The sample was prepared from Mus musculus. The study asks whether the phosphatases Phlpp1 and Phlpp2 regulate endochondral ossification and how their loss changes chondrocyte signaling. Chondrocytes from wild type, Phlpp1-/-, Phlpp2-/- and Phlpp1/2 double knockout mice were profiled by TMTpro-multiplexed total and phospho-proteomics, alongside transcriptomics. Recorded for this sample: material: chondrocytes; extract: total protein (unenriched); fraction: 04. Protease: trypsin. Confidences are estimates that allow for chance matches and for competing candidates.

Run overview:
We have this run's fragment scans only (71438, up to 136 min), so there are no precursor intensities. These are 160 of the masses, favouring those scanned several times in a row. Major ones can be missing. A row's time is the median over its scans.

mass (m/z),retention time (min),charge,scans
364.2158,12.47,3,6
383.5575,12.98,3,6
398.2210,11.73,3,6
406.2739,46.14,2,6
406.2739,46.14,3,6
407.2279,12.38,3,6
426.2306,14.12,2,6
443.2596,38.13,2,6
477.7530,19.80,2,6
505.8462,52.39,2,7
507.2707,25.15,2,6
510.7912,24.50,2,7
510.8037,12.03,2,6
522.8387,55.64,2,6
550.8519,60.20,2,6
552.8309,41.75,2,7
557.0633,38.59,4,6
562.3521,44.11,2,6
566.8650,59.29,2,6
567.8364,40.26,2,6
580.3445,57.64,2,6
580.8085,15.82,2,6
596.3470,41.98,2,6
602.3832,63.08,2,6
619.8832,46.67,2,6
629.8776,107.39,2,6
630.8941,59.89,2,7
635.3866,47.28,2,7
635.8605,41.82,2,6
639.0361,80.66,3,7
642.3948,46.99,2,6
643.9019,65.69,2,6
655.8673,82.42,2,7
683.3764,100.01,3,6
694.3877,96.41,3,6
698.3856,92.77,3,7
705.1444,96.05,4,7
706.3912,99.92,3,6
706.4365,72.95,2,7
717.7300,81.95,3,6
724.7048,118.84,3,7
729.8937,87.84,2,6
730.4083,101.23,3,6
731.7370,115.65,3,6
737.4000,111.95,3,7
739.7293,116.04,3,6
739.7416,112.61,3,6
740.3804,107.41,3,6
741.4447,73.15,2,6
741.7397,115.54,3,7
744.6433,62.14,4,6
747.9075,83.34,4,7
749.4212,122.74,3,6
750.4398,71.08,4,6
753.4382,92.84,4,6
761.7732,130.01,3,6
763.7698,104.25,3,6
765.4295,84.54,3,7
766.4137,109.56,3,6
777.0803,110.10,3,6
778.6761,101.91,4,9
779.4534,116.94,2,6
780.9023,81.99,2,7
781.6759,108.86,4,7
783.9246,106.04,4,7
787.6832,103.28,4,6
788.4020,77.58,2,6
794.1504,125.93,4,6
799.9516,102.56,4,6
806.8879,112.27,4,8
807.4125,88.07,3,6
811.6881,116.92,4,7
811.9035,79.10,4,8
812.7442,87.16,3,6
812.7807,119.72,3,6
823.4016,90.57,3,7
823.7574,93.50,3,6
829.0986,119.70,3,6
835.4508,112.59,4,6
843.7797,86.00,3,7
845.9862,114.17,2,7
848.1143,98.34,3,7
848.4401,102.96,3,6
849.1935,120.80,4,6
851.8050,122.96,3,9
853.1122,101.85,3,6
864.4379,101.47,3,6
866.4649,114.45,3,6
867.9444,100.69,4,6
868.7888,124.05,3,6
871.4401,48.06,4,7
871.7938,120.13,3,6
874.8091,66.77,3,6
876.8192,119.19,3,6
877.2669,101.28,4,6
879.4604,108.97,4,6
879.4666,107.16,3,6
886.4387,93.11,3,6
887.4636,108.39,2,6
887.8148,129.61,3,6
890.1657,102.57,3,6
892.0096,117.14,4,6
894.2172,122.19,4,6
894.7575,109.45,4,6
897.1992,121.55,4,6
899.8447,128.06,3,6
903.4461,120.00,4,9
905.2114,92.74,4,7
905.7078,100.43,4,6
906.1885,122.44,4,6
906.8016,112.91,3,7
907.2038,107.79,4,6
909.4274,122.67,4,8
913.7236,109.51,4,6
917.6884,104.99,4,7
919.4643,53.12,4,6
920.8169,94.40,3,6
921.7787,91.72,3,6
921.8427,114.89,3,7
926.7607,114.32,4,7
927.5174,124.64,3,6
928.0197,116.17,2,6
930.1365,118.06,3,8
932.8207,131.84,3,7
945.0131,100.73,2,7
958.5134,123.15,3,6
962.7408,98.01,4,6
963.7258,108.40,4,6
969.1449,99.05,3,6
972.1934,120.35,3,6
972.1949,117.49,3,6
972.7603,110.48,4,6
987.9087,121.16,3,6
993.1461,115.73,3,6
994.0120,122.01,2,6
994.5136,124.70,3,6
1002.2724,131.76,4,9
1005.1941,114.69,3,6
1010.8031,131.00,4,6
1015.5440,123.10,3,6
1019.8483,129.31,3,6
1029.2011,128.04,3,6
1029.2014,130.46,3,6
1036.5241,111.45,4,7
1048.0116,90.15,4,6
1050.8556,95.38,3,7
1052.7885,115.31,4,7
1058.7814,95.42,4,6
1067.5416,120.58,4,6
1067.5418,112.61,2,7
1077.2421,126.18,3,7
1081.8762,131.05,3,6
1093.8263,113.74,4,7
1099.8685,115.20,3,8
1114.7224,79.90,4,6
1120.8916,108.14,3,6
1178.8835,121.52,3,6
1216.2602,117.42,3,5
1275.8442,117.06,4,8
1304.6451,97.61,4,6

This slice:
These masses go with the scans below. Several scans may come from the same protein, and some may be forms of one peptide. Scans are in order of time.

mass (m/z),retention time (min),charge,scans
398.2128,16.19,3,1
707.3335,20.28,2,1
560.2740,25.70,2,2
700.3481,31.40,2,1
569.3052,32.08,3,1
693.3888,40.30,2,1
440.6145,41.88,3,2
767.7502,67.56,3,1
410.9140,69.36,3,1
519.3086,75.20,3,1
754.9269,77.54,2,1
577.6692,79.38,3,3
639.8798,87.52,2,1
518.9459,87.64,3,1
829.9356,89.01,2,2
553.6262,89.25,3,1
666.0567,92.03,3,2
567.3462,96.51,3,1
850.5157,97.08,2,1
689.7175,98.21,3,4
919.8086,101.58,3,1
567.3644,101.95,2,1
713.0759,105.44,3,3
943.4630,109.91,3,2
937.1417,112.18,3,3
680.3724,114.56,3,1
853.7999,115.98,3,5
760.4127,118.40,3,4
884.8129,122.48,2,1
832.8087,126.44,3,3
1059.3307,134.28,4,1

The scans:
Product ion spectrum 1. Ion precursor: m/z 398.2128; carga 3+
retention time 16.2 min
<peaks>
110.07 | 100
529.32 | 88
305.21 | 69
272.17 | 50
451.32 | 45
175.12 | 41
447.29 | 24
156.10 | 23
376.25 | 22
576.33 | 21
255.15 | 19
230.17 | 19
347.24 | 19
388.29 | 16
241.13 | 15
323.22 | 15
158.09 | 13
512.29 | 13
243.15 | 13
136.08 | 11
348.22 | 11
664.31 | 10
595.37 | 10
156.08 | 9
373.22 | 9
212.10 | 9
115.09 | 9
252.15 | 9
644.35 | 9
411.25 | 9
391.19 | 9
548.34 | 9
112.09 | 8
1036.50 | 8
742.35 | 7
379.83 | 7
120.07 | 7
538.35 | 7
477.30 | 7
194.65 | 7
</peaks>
Ion assignments: y1+ = 175.12 | y2+ = 272.17 | y4+ = 529.32 | y5+ = 644.35 | b3+ = 664.31 | y1-NH3+ = 158.09 | y2-NH3+ = 255.15 | y3-NH3+ = 411.25 | y4-NH3+ = 512.29 | y6-NH3+ = 742.35 | immonium R-NH3 = 112.09 | tag ion = 305.21
Best candidate: [TMTpro]-EDDTRPR (confidence 0.99)
From: WASP family, member 3 (Wasf3, A0A571BF78)

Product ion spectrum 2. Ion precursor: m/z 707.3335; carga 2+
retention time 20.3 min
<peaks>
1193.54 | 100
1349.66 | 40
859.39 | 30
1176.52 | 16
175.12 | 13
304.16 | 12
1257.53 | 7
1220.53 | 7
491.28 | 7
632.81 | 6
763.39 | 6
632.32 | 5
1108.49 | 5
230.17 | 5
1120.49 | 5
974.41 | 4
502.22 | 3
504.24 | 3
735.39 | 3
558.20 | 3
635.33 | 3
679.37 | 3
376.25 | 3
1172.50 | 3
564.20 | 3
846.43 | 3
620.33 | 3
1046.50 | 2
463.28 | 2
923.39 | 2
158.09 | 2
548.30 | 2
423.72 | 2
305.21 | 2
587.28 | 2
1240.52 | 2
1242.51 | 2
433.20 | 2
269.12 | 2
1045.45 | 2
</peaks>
Ion assignments: y1+ = 175.12 | y2+ = 304.16 | y3+ = 433.20 | y4+ = 504.24 | y8+ = 923.39 | b1+ = 376.25 | b2+ = 491.28 | b3+ = 548.30 | b4+ = 635.33 | b5+ = 763.39 | y1-NH3+ = 158.09 | y5-CH4SO+ = 587.28 | y8-CH4SO+ = 859.39 | y9-CH4SO+ = 974.41 | b6-CH4SO+ = 846.43 | b8-CH4SO+ = 1046.50 | a2+ = 463.28 | a5+ = 735.39 | tag ion = 305.21
Best candidate: [TMTpro]-ADGSQM[Oxidation]AEER (confidence 0.99)
From: N-alpha-acetyltransferase 35, NatC auxiliary subunit (Naa35, Q6PHQ8)

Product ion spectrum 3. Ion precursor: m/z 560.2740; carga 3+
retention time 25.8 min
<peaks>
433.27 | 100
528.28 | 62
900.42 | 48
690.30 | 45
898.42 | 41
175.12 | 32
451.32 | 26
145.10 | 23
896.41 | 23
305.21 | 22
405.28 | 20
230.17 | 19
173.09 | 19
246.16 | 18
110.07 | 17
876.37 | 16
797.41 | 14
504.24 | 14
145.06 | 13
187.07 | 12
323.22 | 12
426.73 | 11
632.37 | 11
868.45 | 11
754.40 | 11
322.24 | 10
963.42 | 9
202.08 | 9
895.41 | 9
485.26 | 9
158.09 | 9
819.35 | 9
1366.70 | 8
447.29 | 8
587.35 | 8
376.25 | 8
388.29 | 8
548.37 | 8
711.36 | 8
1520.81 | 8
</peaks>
Ion assignments: y1+ = 175.12 | y2+ = 246.16 | y4+ = 504.24 | y6+ = 690.30 | y7+ = 819.35 | y8+ = 876.37 | b1+ = 433.27 | b3+ = 587.35 | y1-NH3+ = 158.09 | a1+ = 405.28 | tag ion = 305.21
Best candidate: [TMTpro]-QPGTNGEGEEEAR selected as M+1 (confidence 0.99)
From: Rabankyrin-5 (Ankfy1, Q810B6)

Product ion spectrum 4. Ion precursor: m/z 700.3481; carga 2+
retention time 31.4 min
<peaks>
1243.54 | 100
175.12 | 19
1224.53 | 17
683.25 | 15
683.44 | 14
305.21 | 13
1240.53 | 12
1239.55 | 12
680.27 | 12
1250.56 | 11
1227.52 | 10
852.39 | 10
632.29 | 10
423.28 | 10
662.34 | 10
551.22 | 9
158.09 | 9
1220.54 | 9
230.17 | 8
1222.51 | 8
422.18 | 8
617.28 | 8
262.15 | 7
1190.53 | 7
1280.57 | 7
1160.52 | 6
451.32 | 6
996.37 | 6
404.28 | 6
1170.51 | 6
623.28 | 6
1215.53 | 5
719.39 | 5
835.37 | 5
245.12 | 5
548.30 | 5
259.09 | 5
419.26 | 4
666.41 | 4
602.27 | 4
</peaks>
Ion assignments: y1+ = 175.12 | y2+ = 262.15 | y7+ = 852.39 | b1+ = 419.26 | b2+ = 548.30 | b3+ = 662.34 | y1-NH3+ = 158.09 | y2-NH3+ = 245.12 | y7-NH3+ = 835.37 | tag ion = 305.21
Best candidate: [TMTpro]-NENFSNQSR (confidence 0.99)
From: E3 ubiquitin-protein ligase RNF10 (Rnf10, Q3UIW5)

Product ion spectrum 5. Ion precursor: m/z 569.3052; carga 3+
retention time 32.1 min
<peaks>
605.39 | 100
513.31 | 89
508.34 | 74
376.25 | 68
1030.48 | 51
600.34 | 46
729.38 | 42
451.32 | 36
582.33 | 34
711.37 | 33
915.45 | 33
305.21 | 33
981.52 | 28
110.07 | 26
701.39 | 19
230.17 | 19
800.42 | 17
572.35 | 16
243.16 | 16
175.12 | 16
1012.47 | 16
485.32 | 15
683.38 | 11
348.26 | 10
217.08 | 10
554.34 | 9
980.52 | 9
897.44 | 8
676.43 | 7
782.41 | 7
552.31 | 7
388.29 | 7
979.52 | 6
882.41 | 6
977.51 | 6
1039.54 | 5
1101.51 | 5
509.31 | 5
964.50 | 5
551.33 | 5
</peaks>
Ion assignments: y1+ = 451.32 | y2+ = 508.34 | y3+ = 605.39 | y4+ = 676.43 | b1+ = 376.25 | b2+ = 513.31 | b3+ = 600.34 | b4+ = 729.38 | b5+ = 800.42 | b6+ = 915.45 | b7+ = 1030.48 | b8+ = 1101.51 | b3-H2O+ = 582.33 | b4-H2O+ = 711.37 | b5-H2O+ = 782.41 | b6-H2O+ = 897.44 | b7-H2O+ = 1012.47 | a1+ = 348.26 | a2+ = 485.32 | a3+ = 572.35 | a4+ = 701.39 | internal SE = 217.08 | immonium H = 110.07 | tag ion = 305.21
Best candidate: [TMTpro]-AHSEADDAPGK[TMTpro] (confidence 0.99)
From: EGF domain-specific O-linked N-acetylglucosamine transferase (Eogt, Q8BYW9)

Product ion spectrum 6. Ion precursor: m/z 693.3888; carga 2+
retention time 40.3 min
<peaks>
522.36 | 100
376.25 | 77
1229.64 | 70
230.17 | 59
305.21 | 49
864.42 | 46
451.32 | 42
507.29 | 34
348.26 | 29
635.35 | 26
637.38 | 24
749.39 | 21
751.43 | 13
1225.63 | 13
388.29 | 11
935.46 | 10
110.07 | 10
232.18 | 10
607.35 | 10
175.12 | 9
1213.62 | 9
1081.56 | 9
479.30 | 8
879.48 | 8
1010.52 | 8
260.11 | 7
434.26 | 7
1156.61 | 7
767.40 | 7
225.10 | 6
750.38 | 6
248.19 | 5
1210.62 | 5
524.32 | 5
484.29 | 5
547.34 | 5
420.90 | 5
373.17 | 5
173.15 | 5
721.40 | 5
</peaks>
Ion assignments: y1+ = 451.32 | y2+ = 522.36 | y3+ = 637.38 | y4+ = 751.43 | y5+ = 879.48 | y6+ = 1010.52 | b1+ = 376.25 | b2+ = 507.29 | b3+ = 635.35 | b4+ = 749.39 | b5+ = 864.42 | b6+ = 935.46 | a1+ = 348.26 | a2+ = 479.30 | a3+ = 607.35 | a4+ = 721.40 | internal MQ = 260.11 | tag ion = 305.21
Best candidate: [TMTpro]-AMQNN[Deamidated]AK[TMTpro] (confidence 0.99)
From: Proteasomal ubiquitin receptor ADRM1 (Adrm1, Q9JKV1)

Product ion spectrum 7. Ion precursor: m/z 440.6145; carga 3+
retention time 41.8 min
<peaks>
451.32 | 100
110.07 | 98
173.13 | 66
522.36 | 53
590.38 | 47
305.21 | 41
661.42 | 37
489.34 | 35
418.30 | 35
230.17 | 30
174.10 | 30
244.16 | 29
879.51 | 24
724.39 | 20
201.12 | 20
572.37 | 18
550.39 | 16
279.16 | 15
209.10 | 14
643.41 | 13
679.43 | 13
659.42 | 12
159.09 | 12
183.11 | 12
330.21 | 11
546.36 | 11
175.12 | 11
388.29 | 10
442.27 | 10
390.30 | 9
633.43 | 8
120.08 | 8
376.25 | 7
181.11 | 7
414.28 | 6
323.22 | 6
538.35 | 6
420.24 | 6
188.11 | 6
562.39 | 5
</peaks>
Ion assignments: y1+ = 451.32 | y2+ = 522.36 | y3+ = 659.42 | y3++ = 330.21 | y4+++ = 244.16 | b1+ = 418.30 | b2+ = 489.34 | b3+ = 590.38 | b4+ = 661.42 | b3-H2O+ = 572.37 | b4-H2O+ = 643.41 | a1+ = 390.30 | a3+ = 562.39 | a4+ = 633.43 | internal AH-CO = 181.11 | internal AH = 209.10 | immonium H = 110.07 | tag ion = 305.21
Best candidate: [TMTpro]-LATAHAK[TMTpro] (confidence 0.99)
From: DNA replication licensing factor MCM3 (Mcm3, P25206)

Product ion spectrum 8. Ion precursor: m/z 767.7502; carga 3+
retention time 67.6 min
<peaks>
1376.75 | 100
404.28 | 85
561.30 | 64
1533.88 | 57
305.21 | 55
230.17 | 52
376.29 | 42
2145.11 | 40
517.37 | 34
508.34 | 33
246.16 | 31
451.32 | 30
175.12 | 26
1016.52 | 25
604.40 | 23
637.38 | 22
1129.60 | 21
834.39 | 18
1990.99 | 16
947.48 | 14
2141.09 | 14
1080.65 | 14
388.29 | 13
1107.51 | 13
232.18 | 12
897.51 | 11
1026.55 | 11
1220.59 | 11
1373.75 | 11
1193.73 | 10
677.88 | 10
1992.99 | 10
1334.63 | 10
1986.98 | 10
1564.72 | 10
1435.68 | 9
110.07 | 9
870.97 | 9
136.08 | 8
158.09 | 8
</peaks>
Ion assignments: y1+ = 175.12 | y2+ = 246.16 | y5+ = 561.30 | y8+ = 834.39 | y9+ = 947.48 | y10+ = 1107.51 | y11+ = 1220.59 | y12+ = 1334.63 | y13+ = 1435.68 | y14+ = 1564.72 | b6++ = 677.88 | b10++ = 870.97 | y1-NH3+ = 158.09 | tag ion = 305.21
Best candidate: [TMTpro]-K[TMTpro]ETNLC[Carbamidomethyl]LSADVSEAR (confidence 0.99)
From: Uridine 5'-monophosphate synthase (Umps, P13439)
Likely interfering peptide: [TMTpro]-VISYEEGK[TMTpro]/2 at m/z 766.94, with y1+ = 451.32 | y2+ = 508.34 | b2+ = 517.37 | b3+ = 604.40 | y3+ = 637.38 | y6+ = 1016.52 | y7+ = 1129.60

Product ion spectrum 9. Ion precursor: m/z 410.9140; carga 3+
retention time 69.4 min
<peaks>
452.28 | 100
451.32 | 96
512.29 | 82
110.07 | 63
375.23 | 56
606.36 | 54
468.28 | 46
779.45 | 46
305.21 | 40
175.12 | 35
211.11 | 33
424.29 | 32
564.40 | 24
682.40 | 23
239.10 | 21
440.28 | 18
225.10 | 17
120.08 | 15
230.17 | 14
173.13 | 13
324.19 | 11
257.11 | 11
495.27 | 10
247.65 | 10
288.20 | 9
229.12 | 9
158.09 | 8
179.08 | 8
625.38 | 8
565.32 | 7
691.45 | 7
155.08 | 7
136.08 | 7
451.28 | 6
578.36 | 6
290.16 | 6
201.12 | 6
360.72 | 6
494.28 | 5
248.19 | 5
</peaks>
Ion assignments: y1+ = 175.12 | y2+ = 288.20 | y3+ = 375.23 | y4+ = 512.29 | y5+ = 625.38 | y6+ = 682.40 | y7+ = 779.45 | b1+ = 452.28 | b3+ = 606.36 | y1-NH3+ = 158.09 | y4-H2O+ = 494.28 | y4-NH3+ = 495.27 | y4-H2O++ = 247.65 | a1+ = 424.29 | a3+ = 578.36 | internal PG = 155.08 | internal SL-CO = 173.13 | internal SL = 201.12 | internal HS = 225.10 | immonium H = 110.07 | immonium F = 120.08 | tag ion = 305.21
Best candidate: [TMTpro]-FPGIHSLR (confidence 0.99)
From: Platelet-derived growth factor receptor beta (Pdgfrb, P05622)

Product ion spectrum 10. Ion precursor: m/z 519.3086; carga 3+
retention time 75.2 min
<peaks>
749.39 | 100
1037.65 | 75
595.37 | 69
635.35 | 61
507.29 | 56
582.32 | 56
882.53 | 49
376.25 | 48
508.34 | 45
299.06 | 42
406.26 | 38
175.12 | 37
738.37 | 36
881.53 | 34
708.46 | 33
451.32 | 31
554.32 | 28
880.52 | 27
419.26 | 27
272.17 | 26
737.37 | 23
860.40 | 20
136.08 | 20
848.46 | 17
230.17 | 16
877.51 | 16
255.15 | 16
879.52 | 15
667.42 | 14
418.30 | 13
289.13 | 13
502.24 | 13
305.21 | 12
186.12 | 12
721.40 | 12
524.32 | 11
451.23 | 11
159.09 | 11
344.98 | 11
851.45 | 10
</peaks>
Ion assignments: y1+ = 451.32 | y2+ = 508.34 | y3+ = 595.37 | y4+ = 708.46 | b1+ = 376.25 | b2+ = 507.29 | b3+ = 635.35 | b4+ = 749.39 | b5+ = 848.46 | y8-NH3++ = 582.32 | a4+ = 721.40 | tag ion = 305.21
Best candidate: [TMTpro]-AMQNVLSGK[TMTpro] (confidence 0.99)
From: NADH dehydrogenase [ubiquinone] 1 alpha subcomplex subunit 2 (Ndufa2, Q9CQ75)

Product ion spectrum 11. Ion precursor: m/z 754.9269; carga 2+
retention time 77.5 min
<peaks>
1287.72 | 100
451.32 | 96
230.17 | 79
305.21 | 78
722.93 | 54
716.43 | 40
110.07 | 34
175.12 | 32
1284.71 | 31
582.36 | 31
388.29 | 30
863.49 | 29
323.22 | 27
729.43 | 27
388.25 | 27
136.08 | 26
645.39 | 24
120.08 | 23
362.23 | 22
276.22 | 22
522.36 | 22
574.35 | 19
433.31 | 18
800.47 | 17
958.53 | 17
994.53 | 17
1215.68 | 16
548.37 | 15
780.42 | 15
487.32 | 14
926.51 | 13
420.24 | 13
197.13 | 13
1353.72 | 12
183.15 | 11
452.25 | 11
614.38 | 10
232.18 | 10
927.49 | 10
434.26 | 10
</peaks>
Ion assignments: y1+ = 451.32 | y2+ = 582.36 | y3+ = 729.43 | y4+ = 800.47 | y6+ = 958.53 | b1+ = 452.25 | b5+ = 780.42 | b6+ = 927.49 | y1-H2O+ = 433.31 | b2-CH4SO+ = 487.32 | b3-CH4SO+ = 574.35 | b4-CH4SO+ = 645.39 | b5-CH4SO+ = 716.43 | b6-CH4SO+ = 863.49 | b7-CH4SO+ = 994.53 | parent-CH4SO++ = 722.93 | immonium F = 120.08 | tag ion = 305.21
Best candidate: [TMTpro]-M[Oxidation]VSAAFMK[TMTpro] (confidence 0.99)
From: DNA replication licensing factor MCM3 (Mcm3, P25206)

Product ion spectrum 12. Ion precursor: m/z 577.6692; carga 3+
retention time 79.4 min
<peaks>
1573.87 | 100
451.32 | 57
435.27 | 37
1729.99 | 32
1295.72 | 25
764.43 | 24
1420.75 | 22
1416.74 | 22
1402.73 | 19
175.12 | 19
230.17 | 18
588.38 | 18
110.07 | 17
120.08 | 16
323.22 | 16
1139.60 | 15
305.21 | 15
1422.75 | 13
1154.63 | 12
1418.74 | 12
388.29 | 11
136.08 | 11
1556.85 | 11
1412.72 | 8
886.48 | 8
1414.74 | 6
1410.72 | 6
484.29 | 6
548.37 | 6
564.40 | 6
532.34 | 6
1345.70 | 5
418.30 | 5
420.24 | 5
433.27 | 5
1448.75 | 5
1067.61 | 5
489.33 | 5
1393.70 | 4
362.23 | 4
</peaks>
Ion assignments: y1+ = 175.12 | y3+ = 435.27 | y6+ = 764.43 | b1+ = 420.24 | b3++ = 484.29 | immonium F = 120.08 | tag ion = 305.21
Best candidate: [TMTpro]-DK[TMTpro]DTLDFIR (confidence 0.98)
From: S1 RNA-binding domain-containing protein 1 (Srbd1, Q497V5)

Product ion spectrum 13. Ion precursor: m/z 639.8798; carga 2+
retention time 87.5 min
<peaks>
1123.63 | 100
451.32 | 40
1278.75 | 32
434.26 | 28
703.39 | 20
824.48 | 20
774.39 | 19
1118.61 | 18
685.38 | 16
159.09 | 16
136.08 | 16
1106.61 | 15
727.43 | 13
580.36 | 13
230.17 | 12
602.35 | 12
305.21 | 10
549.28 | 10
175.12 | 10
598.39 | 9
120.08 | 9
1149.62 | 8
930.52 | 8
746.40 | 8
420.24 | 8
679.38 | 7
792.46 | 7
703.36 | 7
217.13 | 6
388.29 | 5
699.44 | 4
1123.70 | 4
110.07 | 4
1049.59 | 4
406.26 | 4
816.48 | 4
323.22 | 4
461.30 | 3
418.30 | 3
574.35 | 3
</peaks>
Ion assignments: y1+ = 175.12 | b2+ = 461.30 | b4+ = 679.38 | b5+ = 792.46 | parent+ = 1278.75 | tag ion = 305.21
Best candidate: [TMTpro]-GVMSLVNVR (confidence 0.90)
From: Rabankyrin-5 (Ankfy1, Q810B6)
Likely interfering peptide: [TMTpro]-EPATINYPFEK[TMTpro]/3 at m/z 639.69, with y1+ = 451.32 | y2+ = 580.36 | b3+ = 602.35 | b4+ = 703.39 | y3+ = 727.43 | b5+ = 816.48 | y4+ = 824.48 | b6+ = 930.52

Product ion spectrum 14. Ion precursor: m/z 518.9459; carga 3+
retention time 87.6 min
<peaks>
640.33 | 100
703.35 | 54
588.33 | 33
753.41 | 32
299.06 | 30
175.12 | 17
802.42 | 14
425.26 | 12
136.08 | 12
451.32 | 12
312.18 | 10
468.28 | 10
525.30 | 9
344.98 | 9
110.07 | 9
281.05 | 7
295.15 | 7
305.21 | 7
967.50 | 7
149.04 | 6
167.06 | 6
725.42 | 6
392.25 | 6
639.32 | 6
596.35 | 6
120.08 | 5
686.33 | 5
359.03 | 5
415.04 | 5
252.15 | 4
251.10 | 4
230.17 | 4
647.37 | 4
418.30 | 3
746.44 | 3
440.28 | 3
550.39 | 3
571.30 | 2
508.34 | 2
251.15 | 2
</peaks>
Ion assignments: y1+ = 175.12 | y2+ = 312.18 | y3+ = 425.26 | y4+ = 588.33 | y5+ = 703.35 | y6+ = 802.42 | b1+ = 468.28 | b2+ = 525.30 | b3+ = 640.33 | b4+ = 753.41 | b6+ = 967.50 | y2-NH3+ = 295.15 | y4-NH3+ = 571.30 | y5-NH3+ = 686.33 | a1+ = 440.28 | a4+ = 725.42 | internal LH = 251.15 | immonium H = 110.07 | immonium Y = 136.08 | tag ion = 305.21
Best candidate: [TMTpro]-YGDLVDYLHR (confidence 0.99)
From: Platelet-derived growth factor receptor beta (Pdgfrb, P05622)

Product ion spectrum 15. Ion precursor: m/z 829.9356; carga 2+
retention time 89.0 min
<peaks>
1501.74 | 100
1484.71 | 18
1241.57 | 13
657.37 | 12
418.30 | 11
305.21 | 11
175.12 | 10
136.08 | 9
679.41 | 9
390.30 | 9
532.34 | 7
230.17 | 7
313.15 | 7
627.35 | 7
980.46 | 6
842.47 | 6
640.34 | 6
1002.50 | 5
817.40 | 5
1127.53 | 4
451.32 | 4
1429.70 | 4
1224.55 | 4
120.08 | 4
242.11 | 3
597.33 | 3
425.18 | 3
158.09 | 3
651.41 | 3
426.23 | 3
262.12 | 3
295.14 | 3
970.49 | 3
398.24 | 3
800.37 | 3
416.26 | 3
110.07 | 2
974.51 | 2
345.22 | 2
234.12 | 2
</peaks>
Ion assignments: y1+ = 175.12 | y3+ = 345.22 | y4+ = 416.26 | y7+ = 657.37 | y8+ = 817.40 | y9+ = 980.46 | y10+ = 1127.53 | y11+ = 1241.57 | b1+ = 418.30 | b2+ = 532.34 | b3+ = 679.41 | b4+ = 842.47 | b5+ = 1002.50 | y1-NH3+ = 158.09 | y7-NH3+ = 640.34 | y8-NH3+ = 800.37 | y11-NH3+ = 1224.55 | a1+ = 390.30 | a3+ = 651.41 | a5+ = 974.51 | internal NF-CO = 234.12 | internal PGS = 242.11 | internal NF = 262.12 | internal PGSA = 313.15 | internal NFY = 425.18 | internal PGSAL = 426.23 | immonium F = 120.08 | immonium Y = 136.08 | tag ion = 305.21
Best candidate: [TMTpro]-INFYC[Carbamidomethyl]PGSALGR (confidence 0.99)
From: FACT complex subunit SPT16 (Supt16h, Q920B9)

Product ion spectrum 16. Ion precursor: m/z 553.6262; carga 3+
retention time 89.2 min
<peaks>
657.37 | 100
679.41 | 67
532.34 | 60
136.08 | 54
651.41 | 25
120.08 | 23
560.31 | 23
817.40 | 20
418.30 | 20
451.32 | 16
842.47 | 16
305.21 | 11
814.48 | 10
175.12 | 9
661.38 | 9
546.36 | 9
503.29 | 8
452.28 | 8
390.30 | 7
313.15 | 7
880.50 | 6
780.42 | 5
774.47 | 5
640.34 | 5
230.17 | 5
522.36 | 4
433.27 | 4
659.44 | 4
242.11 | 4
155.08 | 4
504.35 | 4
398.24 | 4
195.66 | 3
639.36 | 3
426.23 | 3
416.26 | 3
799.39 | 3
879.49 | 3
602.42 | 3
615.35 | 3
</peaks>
The same neutral mass as scan 15, in a different charge state and at about the same time. The peaks in common include scan 15's b1+, b2+, b3+, b4+, y1+, y4+, y7+ and y8+.
Ion assignments: y1+ = 175.12 | y4+ = 416.26 | y5+ = 503.29 | y6+ = 560.31 | y7+ = 657.37 | y8+ = 817.40 | b1+ = 418.30 | b2+ = 532.34 | b3+ = 679.41 | b4+ = 842.47 | y7-H2O+ = 639.36 | y7-NH3+ = 640.34 | y8-H2O+ = 799.39 | a1+ = 390.30 | a2+ = 504.35 | a3+ = 651.41 | a4+ = 814.48 | internal PG = 155.08 | internal PGS = 242.11 | internal PGSA = 313.15 | internal PGSAL = 426.23 | immonium F = 120.08 | immonium Y = 136.08 | tag ion = 305.21
Best candidate: [TMTpro]-INFYC[Carbamidomethyl]PGSALGR (confidence 0.99)
From: FACT complex subunit SPT16 (Supt16h, Q920B9)

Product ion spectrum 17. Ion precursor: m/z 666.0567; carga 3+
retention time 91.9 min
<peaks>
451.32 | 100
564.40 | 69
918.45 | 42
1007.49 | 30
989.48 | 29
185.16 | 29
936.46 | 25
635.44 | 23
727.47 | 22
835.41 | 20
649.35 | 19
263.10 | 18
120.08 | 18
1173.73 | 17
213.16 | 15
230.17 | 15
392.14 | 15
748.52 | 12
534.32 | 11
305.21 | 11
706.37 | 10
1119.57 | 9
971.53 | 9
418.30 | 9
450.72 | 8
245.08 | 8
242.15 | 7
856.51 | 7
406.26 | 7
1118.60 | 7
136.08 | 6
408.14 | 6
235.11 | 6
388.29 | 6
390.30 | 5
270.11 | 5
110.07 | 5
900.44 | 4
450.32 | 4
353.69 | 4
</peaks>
Ion assignments: y1+ = 451.32 | y2+ = 564.40 | y3+ = 635.44 | y4+ = 748.52 | b1+ = 406.26 | b2+ = 534.32 | b3+ = 649.35 | b4+ = 706.37 | b5+ = 835.41 | b6+ = 936.46 | b7+ = 1007.49 | b6-H2O+ = 918.45 | b7-H2O+ = 989.48 | internal LQ = 242.15 | tag ion = 305.21
Best candidate: [TMTpro]-TQDGETALQLAIK[TMTpro] (confidence 0.99)
From: Rabankyrin-5 (Ankfy1, Q810B6)

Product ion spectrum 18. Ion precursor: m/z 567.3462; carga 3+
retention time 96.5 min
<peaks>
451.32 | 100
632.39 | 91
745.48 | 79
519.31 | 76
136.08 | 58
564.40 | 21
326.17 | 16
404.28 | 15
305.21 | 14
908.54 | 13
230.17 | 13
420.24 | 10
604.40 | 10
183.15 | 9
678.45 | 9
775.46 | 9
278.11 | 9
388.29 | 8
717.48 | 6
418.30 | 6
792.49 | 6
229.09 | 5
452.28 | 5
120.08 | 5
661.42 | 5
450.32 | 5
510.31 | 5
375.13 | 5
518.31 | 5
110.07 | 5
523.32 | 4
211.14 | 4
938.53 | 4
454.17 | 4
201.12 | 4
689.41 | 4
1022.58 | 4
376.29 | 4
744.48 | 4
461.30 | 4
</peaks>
Ion assignments: y1+ = 451.32 | y2+ = 564.40 | y3+ = 678.45 | y4+ = 792.49 | b1+ = 404.28 | b2+ = 519.31 | b3+ = 632.39 | b4+ = 745.48 | b5+ = 908.54 | b6+ = 1022.58 | y3-NH3+ = 661.42 | y4-NH3+ = 775.46 | y5-NH3+ = 938.53 | a1+ = 376.29 | a3+ = 604.40 | a4+ = 717.48 | internal NN = 229.09 | internal YN = 278.11 | immonium Y = 136.08 | tag ion = 305.21
Best candidate: [TMTpro]-VDILYNNIK[TMTpro] (confidence 0.99)
From: FACT complex subunit SPT16 (Supt16h, Q920B9)

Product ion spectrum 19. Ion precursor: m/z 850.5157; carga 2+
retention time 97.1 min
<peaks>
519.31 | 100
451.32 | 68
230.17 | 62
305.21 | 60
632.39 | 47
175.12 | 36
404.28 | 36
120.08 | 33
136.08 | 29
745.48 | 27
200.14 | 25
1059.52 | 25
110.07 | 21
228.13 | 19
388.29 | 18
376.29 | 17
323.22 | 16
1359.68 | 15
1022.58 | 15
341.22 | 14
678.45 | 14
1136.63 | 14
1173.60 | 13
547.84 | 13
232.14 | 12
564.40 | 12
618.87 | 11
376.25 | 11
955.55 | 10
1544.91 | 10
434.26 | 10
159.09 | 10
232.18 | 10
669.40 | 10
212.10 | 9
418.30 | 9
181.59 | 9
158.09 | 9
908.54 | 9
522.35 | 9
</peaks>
The same neutral mass as scan 18, in a different charge state. Shared peaks include scan 18's b2+, b3+, b4+, b5+, b6+, y1+, y2+ and y3+.
Ion assignments: y1+ = 451.32 | y2+ = 564.40 | y3+ = 678.45 | y5+ = 955.55 | b1+ = 404.28 | b2+ = 519.31 | b3+ = 632.39 | b4+ = 745.48 | b5+ = 908.54 | b6+ = 1022.58 | b7+ = 1136.63 | a1+ = 376.29 | internal NI-CO = 200.14 | internal NI = 228.13 | immonium Y = 136.08 | tag ion = 305.21
Best candidate: [TMTpro]-VDILYNNIK[TMTpro] (confidence 0.99)
From: FACT complex subunit SPT16 (Supt16h, Q920B9)

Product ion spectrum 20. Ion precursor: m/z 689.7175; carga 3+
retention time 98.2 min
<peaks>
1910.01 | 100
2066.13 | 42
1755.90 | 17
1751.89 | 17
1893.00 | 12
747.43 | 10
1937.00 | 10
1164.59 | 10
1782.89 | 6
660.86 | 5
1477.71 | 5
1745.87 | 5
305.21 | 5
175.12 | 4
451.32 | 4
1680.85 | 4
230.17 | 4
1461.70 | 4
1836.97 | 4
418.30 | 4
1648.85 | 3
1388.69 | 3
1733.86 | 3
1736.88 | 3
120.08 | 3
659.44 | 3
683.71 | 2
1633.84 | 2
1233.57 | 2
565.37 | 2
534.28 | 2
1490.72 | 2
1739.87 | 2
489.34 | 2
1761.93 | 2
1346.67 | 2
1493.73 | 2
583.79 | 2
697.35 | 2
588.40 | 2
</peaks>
Ion assignments: nothing assigned
Best candidate: no confident match

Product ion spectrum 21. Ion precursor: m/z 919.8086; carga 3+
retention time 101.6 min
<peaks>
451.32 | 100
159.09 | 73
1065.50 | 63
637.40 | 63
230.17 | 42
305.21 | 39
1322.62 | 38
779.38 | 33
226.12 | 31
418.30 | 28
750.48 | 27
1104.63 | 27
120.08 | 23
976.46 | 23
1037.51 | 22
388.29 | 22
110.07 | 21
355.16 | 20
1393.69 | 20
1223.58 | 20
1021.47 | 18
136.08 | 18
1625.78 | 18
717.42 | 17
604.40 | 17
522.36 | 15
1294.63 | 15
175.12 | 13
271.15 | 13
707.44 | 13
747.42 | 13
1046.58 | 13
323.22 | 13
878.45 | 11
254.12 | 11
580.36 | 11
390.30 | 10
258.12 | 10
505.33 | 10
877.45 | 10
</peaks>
Ion assignments: y1+ = 451.32 | y2+ = 637.40 | y3+ = 750.48 | y6+ = 1104.63 | b2+ = 271.15 | b8+ = 779.38 | b11+ = 1065.50 | b13+ = 1322.62 | b2-NH3+ = 254.12 | b10-H2O+ = 976.46 | a11+ = 1037.51 | a13+ = 1294.63 | internal PQ = 226.12 | internal AW = 258.12 | internal PQE = 355.16 | immonium W = 159.09 | tag ion = 305.21
Best candidate: NRPPGAADNTAWAVMTPQELWK[TMTpro] (confidence 0.90)
From: Clustered mitochondria protein homolog (Cluh, Q5SW19)

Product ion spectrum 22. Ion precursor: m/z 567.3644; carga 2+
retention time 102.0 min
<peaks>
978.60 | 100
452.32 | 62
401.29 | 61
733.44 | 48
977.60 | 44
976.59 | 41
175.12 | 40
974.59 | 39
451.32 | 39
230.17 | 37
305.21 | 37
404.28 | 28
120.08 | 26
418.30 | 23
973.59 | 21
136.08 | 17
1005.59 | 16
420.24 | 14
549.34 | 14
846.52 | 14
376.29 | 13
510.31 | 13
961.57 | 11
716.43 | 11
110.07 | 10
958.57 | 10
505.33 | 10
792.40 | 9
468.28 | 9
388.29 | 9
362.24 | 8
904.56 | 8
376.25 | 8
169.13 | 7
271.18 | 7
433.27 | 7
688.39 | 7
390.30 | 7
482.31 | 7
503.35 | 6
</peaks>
Ion assignments: y1+ = 175.12 | y3+ = 401.29 | y6+ = 716.43 | b1+ = 418.30 | b2+ = 505.33 | b4+ = 733.44 | b5+ = 846.52 | y2-NH3+ = 271.18 | a1+ = 390.30 | tag ion = 305.21
Best candidate: [TMTpro]-ISLDLLR (confidence 0.90)
From: S1 RNA-binding domain-containing protein 1 (Srbd1, Q497V5) (or a close relative)

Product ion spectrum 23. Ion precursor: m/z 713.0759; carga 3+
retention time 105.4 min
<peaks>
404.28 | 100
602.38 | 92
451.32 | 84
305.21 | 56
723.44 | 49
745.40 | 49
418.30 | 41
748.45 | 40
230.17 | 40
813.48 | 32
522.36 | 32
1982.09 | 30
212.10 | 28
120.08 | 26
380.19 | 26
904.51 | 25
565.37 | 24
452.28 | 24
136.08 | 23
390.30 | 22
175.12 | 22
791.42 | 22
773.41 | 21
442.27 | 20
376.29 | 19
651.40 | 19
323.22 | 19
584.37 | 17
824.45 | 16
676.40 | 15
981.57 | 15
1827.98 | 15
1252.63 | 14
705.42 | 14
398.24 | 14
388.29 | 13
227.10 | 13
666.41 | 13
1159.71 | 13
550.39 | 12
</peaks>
Ion assignments: y1+ = 451.32 | y2+ = 522.36 | y3+ = 651.40 | y4+ = 748.45 | b1+ = 452.28 | b2+ = 565.37 | b3+ = 666.41 | b4+ = 723.44 | b4-H2O+ = 705.42 | immonium F = 120.08 | tag ion = 305.21
Best candidate: [TMTpro]-FLTGPLNLNDPEAK[TMTpro] (confidence 0.99)
From: Vacuolar fusion protein CCZ1 homolog (Ccz1, Q8C1Y8)

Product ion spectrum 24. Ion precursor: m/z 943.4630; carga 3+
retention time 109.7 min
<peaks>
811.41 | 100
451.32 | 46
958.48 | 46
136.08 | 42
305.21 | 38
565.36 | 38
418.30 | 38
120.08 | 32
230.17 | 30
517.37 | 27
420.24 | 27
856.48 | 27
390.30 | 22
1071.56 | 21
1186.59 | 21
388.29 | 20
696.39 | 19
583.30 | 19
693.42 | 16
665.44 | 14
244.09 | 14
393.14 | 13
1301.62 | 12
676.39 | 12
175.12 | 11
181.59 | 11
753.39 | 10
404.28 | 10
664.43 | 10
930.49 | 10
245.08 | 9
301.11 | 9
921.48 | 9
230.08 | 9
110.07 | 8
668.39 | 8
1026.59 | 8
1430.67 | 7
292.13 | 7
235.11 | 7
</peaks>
Ion assignments: y1+ = 451.32 | y2+ = 565.36 | y3+ = 693.42 | y4+ = 856.48 | y6+ = 1026.59 | b1+ = 420.24 | b2+ = 583.30 | b3+ = 696.39 | b4+ = 811.41 | b5+ = 958.48 | b6+ = 1071.56 | b7+ = 1186.59 | b8+ = 1301.62 | b9+ = 1430.67 | y3-NH3+ = 676.39 | a3+ = 668.39 | a5+ = 930.49 | internal DQ = 244.09 | internal DE = 245.08 | internal YQ = 292.13 | internal DQG = 301.11 | immonium F = 120.08 | immonium Y = 136.08 | tag ion = 305.21
Best candidate: [TMTpro]-DYLDFLDDEEDQGIYQNK[TMTpro] (confidence 0.99)
From: DNA replication licensing factor MCM3 (Mcm3, P25206)

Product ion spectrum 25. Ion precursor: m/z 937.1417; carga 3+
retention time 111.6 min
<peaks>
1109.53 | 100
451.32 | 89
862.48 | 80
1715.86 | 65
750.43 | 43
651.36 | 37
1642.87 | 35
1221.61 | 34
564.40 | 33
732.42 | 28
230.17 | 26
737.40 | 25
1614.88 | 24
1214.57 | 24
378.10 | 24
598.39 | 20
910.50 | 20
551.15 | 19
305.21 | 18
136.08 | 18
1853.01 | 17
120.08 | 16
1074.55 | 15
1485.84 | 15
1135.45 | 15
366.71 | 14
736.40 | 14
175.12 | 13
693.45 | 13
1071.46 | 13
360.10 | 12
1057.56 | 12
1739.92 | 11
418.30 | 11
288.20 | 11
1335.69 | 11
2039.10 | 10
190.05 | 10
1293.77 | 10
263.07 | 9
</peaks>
Ion assignments: y1+ = 451.32 | y2+ = 598.39 | y7+ = 1214.57 | b4+ = 651.36 | b5+ = 750.43 | b8+ = 1109.53 | b10+ = 1335.69 | b5-H2O+ = 732.42 | internal EDD = 360.10 | immonium F = 120.08 | tag ion = 305.21
Best candidate: [TMTpro]-TSGTVEDDLIIFPDDC[Carbamidomethyl]EFK[TMTpro] (confidence 0.90)
From: Proteasomal ubiquitin receptor ADRM1 (Adrm1, Q9JKV1)

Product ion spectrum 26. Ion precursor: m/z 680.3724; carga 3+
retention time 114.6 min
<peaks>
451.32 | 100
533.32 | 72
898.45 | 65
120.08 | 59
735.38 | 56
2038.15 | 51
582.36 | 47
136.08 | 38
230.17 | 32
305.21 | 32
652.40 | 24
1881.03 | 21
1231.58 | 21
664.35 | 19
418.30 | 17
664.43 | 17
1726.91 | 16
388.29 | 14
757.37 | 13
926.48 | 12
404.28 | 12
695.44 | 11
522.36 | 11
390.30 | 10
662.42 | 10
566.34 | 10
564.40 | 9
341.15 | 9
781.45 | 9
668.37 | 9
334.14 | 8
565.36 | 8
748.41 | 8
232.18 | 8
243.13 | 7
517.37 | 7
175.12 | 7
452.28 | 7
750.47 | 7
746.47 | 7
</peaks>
Ion assignments: y1+ = 451.32 | y2+ = 582.36 | y3+ = 695.44 | b3+ = 664.35 | b4+ = 735.38 | b5+ = 898.45 | b8+ = 1231.58 | internal FAD = 334.14 | immonium F = 120.08 | immonium Y = 136.08 | tag ion = 305.21
Best candidate: [TMTpro]-ETEAYFADLIMK[TMTpro] (confidence 0.99)
From: S1 RNA-binding domain-containing protein 1 (Srbd1, Q497V5)

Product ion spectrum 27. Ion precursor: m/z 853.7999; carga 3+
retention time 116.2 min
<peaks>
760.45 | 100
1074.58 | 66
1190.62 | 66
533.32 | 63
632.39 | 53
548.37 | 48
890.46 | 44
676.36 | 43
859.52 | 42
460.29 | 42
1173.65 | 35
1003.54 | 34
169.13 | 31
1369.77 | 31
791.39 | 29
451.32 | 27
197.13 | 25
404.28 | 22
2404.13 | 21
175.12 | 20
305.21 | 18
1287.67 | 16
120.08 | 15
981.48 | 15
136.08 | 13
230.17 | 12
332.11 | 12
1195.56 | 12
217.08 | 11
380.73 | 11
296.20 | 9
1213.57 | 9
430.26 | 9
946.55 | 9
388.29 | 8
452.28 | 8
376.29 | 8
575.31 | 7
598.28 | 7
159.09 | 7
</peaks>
Ion assignments: y1+ = 175.12 | y4+ = 460.29 | y5+ = 575.31 | y6+ = 676.36 | y7+ = 791.39 | y8+ = 890.46 | y9+ = 1003.54 | y10+ = 1074.58 | y11+ = 1173.65 | y13+ = 1369.77 | b1+ = 404.28 | b2+ = 533.32 | b3+ = 632.39 | b4+ = 760.45 | b5+ = 859.52 | b6+ = 946.55 | b8+ = 1190.62 | b9+ = 1287.67 | a1+ = 376.29 | internal PV-CO = 169.13 | internal PV = 197.13 | internal SE = 217.08 | internal PVV = 296.20 | internal SED = 332.11 | tag ion = 305.21
Best candidate: [TMTpro]-VEVQVSEDPVVALVDTDATLR (confidence 0.99)
From: CD276 antigen (Cd276, Q8VE98)

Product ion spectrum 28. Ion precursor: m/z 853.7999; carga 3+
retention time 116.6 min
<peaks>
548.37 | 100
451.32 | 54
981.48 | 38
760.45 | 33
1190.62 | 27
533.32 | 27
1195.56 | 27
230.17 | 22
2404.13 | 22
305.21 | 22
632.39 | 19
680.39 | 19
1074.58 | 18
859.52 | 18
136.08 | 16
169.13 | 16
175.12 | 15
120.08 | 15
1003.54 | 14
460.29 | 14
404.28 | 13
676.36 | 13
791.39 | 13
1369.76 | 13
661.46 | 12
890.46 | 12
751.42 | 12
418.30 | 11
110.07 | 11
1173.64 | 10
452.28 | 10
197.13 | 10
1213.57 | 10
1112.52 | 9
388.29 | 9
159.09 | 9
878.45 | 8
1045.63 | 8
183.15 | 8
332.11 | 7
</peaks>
The same precursor as scan 27 and at about the same time. Recurring here: that scan's y4+, y6+, y7+, y8+, y9+, y10+, y11+ and y13+.
Ion assignments: y1+ = 175.12 | y4+ = 460.29 | y6+ = 676.36 | y7+ = 791.39 | y8+ = 890.46 | y9+ = 1003.54 | y10+ = 1074.58 | y11+ = 1173.64 | y13+ = 1369.76 | b1+ = 404.28 | b2+ = 533.32 | b3+ = 632.39 | b4+ = 760.45 | b5+ = 859.52 | b8+ = 1190.62 | internal SED = 332.11 | tag ion = 305.21
Best candidate: [TMTpro]-VEVQVSEDPVVALVDTDATLR (confidence 0.99)
From: CD276 antigen (Cd276, Q8VE98)

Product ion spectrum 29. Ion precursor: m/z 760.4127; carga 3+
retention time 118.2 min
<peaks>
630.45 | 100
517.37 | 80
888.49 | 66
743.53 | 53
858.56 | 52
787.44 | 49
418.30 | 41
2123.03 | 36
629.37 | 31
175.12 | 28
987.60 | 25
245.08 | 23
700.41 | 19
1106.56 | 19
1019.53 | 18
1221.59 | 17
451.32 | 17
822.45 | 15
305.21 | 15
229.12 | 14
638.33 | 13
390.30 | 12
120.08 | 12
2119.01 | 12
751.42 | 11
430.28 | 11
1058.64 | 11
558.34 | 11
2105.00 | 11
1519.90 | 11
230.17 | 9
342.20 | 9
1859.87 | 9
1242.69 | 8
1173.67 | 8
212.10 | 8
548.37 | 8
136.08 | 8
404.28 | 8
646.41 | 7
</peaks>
Ion assignments: y1+ = 175.12 | y4+ = 430.28 | y5+ = 558.34 | y6+ = 629.37 | y7+ = 700.41 | y8+ = 787.44 | y9+ = 888.49 | y10+ = 1019.53 | y11+ = 1106.56 | y12+ = 1221.59 | b1+ = 418.30 | b2+ = 517.37 | b3+ = 630.45 | b4+ = 743.53 | b5+ = 858.56 | b6+ = 987.60 | b7+ = 1058.64 | b8+ = 1173.67 | b9-H2O+ = 1242.69 | a1+ = 390.30 | internal LD = 229.12 | internal DE = 245.08 | internal ILD = 342.20 | tag ion = 305.21
Best candidate: [TMTpro]-IVILDEADSMTSAAQAALR (confidence 0.99)
From: Replication factor C subunit 4 (Rfc4, Q99J62)

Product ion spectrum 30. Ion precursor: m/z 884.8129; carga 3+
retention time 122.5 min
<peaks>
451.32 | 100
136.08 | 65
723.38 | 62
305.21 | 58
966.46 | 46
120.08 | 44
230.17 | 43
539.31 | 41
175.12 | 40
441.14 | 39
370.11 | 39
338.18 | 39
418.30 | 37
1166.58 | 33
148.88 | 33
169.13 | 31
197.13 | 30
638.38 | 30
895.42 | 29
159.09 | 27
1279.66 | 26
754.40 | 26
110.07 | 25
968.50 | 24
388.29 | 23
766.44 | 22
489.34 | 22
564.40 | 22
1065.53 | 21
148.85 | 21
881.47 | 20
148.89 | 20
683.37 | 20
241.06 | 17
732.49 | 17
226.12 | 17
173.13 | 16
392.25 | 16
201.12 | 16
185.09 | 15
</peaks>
Ion assignments: y1+ = 175.12 | y2+ = 338.18 | b3+ = 683.37 | b4+ = 754.40 | b6+ = 968.50 | immonium Y = 136.08 | tag ion = 305.21
Best candidate: [TMTpro]-TYNAVDVEGLYTLGTVVVDYR selected as M+1 (confidence 0.55)
From: Clustered mitochondria protein homolog (Cluh, Q5SW19), if the peptide is right

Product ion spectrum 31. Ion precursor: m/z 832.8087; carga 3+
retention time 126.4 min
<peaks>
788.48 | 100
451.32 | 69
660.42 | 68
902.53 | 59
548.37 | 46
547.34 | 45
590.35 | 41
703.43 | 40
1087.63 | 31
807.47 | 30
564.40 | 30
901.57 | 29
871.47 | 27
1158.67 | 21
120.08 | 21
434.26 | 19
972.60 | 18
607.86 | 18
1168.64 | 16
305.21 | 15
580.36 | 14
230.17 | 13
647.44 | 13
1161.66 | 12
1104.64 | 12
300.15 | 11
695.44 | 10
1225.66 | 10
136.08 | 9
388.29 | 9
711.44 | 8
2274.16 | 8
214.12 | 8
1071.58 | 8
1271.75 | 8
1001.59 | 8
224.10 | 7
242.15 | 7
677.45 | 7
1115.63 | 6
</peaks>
Ion assignments: y1+ = 451.32 | y2+ = 564.40 | y3+ = 711.44 | y4+ = 871.47 | y6+ = 1071.58 | y7+ = 1168.64 | y8+ = 1225.66 | b1+ = 434.26 | b2+ = 547.34 | b3+ = 660.42 | b4+ = 788.48 | b5+ = 901.57 | b6+ = 972.60 | b7+ = 1087.63 | b8+ = 1158.67 | b9+ = 1271.75 | y3-CH4SO+ = 647.44 | y4-CH4SO+ = 807.47 | y7-CH4SO+ = 1104.64 | y8-CH4SO+ = 1161.66 | internal LQ = 242.15 | internal LAD = 300.15 | tag ion = 305.21
Best candidate: [TMTpro]-ELLQLADALGPSIC[Carbamidomethyl]M[Oxidation]LK[TMTpro] (confidence 0.99)
From: Uridine 5'-monophosphate synthase (Umps, P13439)

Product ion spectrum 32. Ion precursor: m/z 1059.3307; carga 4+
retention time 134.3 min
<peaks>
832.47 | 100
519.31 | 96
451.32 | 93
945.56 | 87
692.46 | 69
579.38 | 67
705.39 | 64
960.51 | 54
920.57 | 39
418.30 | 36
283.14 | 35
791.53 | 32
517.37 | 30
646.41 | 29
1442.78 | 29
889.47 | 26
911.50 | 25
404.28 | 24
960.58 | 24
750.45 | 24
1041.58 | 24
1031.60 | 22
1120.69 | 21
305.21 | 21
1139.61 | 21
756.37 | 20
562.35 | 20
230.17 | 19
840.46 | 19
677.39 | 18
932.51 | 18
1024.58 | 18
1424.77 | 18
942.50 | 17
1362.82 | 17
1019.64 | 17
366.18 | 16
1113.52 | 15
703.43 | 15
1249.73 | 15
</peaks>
Ion assignments: y1+ = 451.32 | y2+ = 579.38 | y3+ = 692.46 | y4+ = 791.53 | y5+ = 920.57 | y6+ = 1019.64 | y7+ = 1120.69 | y8+ = 1249.73 | y9+ = 1362.82 | b1+ = 418.30 | b2+ = 517.37 | b3+ = 646.41 | b4+ = 703.43 | b5+ = 832.47 | b6+ = 945.56 | b11+ = 1442.78 | y2-NH3+ = 562.35 | b11-H2O+ = 1424.77 | internal PGQ = 283.14 | tag ion = 305.21
Best candidate: [TMTpro]-LVEGEINPGQTC[Carbamidomethyl]LVIEDVVTSGASVLETVEVLQK[TMTpro] (confidence 0.90)
From: Uridine 5'-monophosphate synthase (Umps, P13439)

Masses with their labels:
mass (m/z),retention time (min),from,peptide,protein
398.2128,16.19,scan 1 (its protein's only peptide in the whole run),[TMTpro]-EDDTRPR,Wasf3 (rests on one peptide)
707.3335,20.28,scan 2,[TMTpro]-ADGSQM[Oxidation]AEER,Naa35
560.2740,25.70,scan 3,[TMTpro]-QPGTNGEGEEEAR selected as M+1,Ankfy1
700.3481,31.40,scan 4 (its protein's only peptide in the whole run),[TMTpro]-NENFSNQSR,Rnf10 (rests on one peptide)
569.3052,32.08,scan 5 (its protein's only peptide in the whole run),[TMTpro]-AHSEADDAPGK[TMTpro],Eogt (rests on one peptide)
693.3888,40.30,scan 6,[TMTpro]-AMQNN[Deamidated]AK[TMTpro],Adrm1
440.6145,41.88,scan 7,[TMTpro]-LATAHAK[TMTpro],Mcm3
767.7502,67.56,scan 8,[TMTpro]-K[TMTpro]ETNLC[Carbamidomethyl]LSADVSEAR,Umps
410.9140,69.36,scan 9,[TMTpro]-FPGIHSLR,Pdgfrb
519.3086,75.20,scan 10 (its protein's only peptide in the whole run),[TMTpro]-AMQNVLSGK[TMTpro],Ndufa2 (rests on one peptide)
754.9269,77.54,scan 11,[TMTpro]-M[Oxidation]VSAAFMK[TMTpro],Mcm3
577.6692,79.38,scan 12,[TMTpro]-DK[TMTpro]DTLDFIR,Srbd1
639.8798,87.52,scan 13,[TMTpro]-GVMSLVNVR,Ankfy1
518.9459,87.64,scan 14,[TMTpro]-YGDLVDYLHR,Pdgfrb
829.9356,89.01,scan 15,[TMTpro]-INFYC[Carbamidomethyl]PGSALGR,Supt16h
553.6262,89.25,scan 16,[TMTpro]-INFYC[Carbamidomethyl]PGSALGR,Supt16h
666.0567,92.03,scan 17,[TMTpro]-TQDGETALQLAIK[TMTpro],Ankfy1
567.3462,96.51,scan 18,[TMTpro]-VDILYNNIK[TMTpro],Supt16h
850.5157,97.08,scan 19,[TMTpro]-VDILYNNIK[TMTpro],Supt16h
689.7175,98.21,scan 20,no label,-
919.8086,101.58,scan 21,NRPPGAADNTAWAVMTPQELWK[TMTpro],Cluh
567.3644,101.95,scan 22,[TMTpro]-ISLDLLR,Srbd1 (or a close relative)
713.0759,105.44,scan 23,[TMTpro]-FLTGPLNLNDPEAK[TMTpro],Ccz1
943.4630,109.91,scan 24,[TMTpro]-DYLDFLDDEEDQGIYQNK[TMTpro],Mcm3
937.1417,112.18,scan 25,[TMTpro]-TSGTVEDDLIIFPDDC[Carbamidomethyl]EFK[TMTpro],Adrm1
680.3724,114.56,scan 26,[TMTpro]-ETEAYFADLIMK[TMTpro],Srbd1
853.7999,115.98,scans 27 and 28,[TMTpro]-VEVQVSEDPVVALVDTDATLR,Cd276
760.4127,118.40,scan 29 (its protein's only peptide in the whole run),[TMTpro]-IVILDEADSMTSAAQAALR,Rfc4 (rests on one peptide)
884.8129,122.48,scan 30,[TMTpro]-TYNAVDVEGLYTLGTVVVDYR selected as M+1 (uncertain),"Cluh, if the peptide is right"
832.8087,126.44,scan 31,[TMTpro]-ELLQLADALGPSIC[Carbamidomethyl]M[Oxidation]LK[TMTpro],Umps
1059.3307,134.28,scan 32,[TMTpro]-LVEGEINPGQTC[Carbamidomethyl]LVIEDVVTSGASVLETVEVLQK[TMTpro],Umps

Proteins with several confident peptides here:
- Scans 3, 13 and 17: 3 peptides of Rabankyrin-5 (Ankfy1, Q810B6). These scans cover residues 157-165, 652-664 and 756-768 of its 1169 residues.
- Scans 6 and 25: 2 peptides of Proteasomal ubiquitin receptor ADRM1 (Adrm1, Q9JKV1). These scans cover residues 65-83 and 380-386 of its 407 residues.
- Scans 7, 11 and 24: 3 peptides of DNA replication licensing factor MCM3 (Mcm3, P25206). These scans cover residues 18-35, 562-569 and 624-630 of its 812 residues.
- Scans 8, 31 and 32: 3 peptides of Uridine 5'-monophosphate synthase (Umps, P13439). These scans cover residues 108-141 and 250-281 of its 481 residues.
- Scans 9 and 14: 2 peptides of Platelet-derived growth factor receptor beta (Pdgfrb, P05622). These scans cover residues 685-694 and 991-998 of its 1098 residues.
- Scans 12, 22 and 26: 3 peptides of S1 RNA-binding domain-containing protein 1 (Srbd1, Q497V5). These scans cover residues 375-383, 598-609 and 974-980 of its 982 residues. 1 of the peptides could also come from a close relative.
- Scans 15, 16, 18 and 19: 2 peptides of FACT complex subunit SPT16 (Supt16h, Q920B9). These scans cover residues 570-581 and 697-705 of its 1047 residues.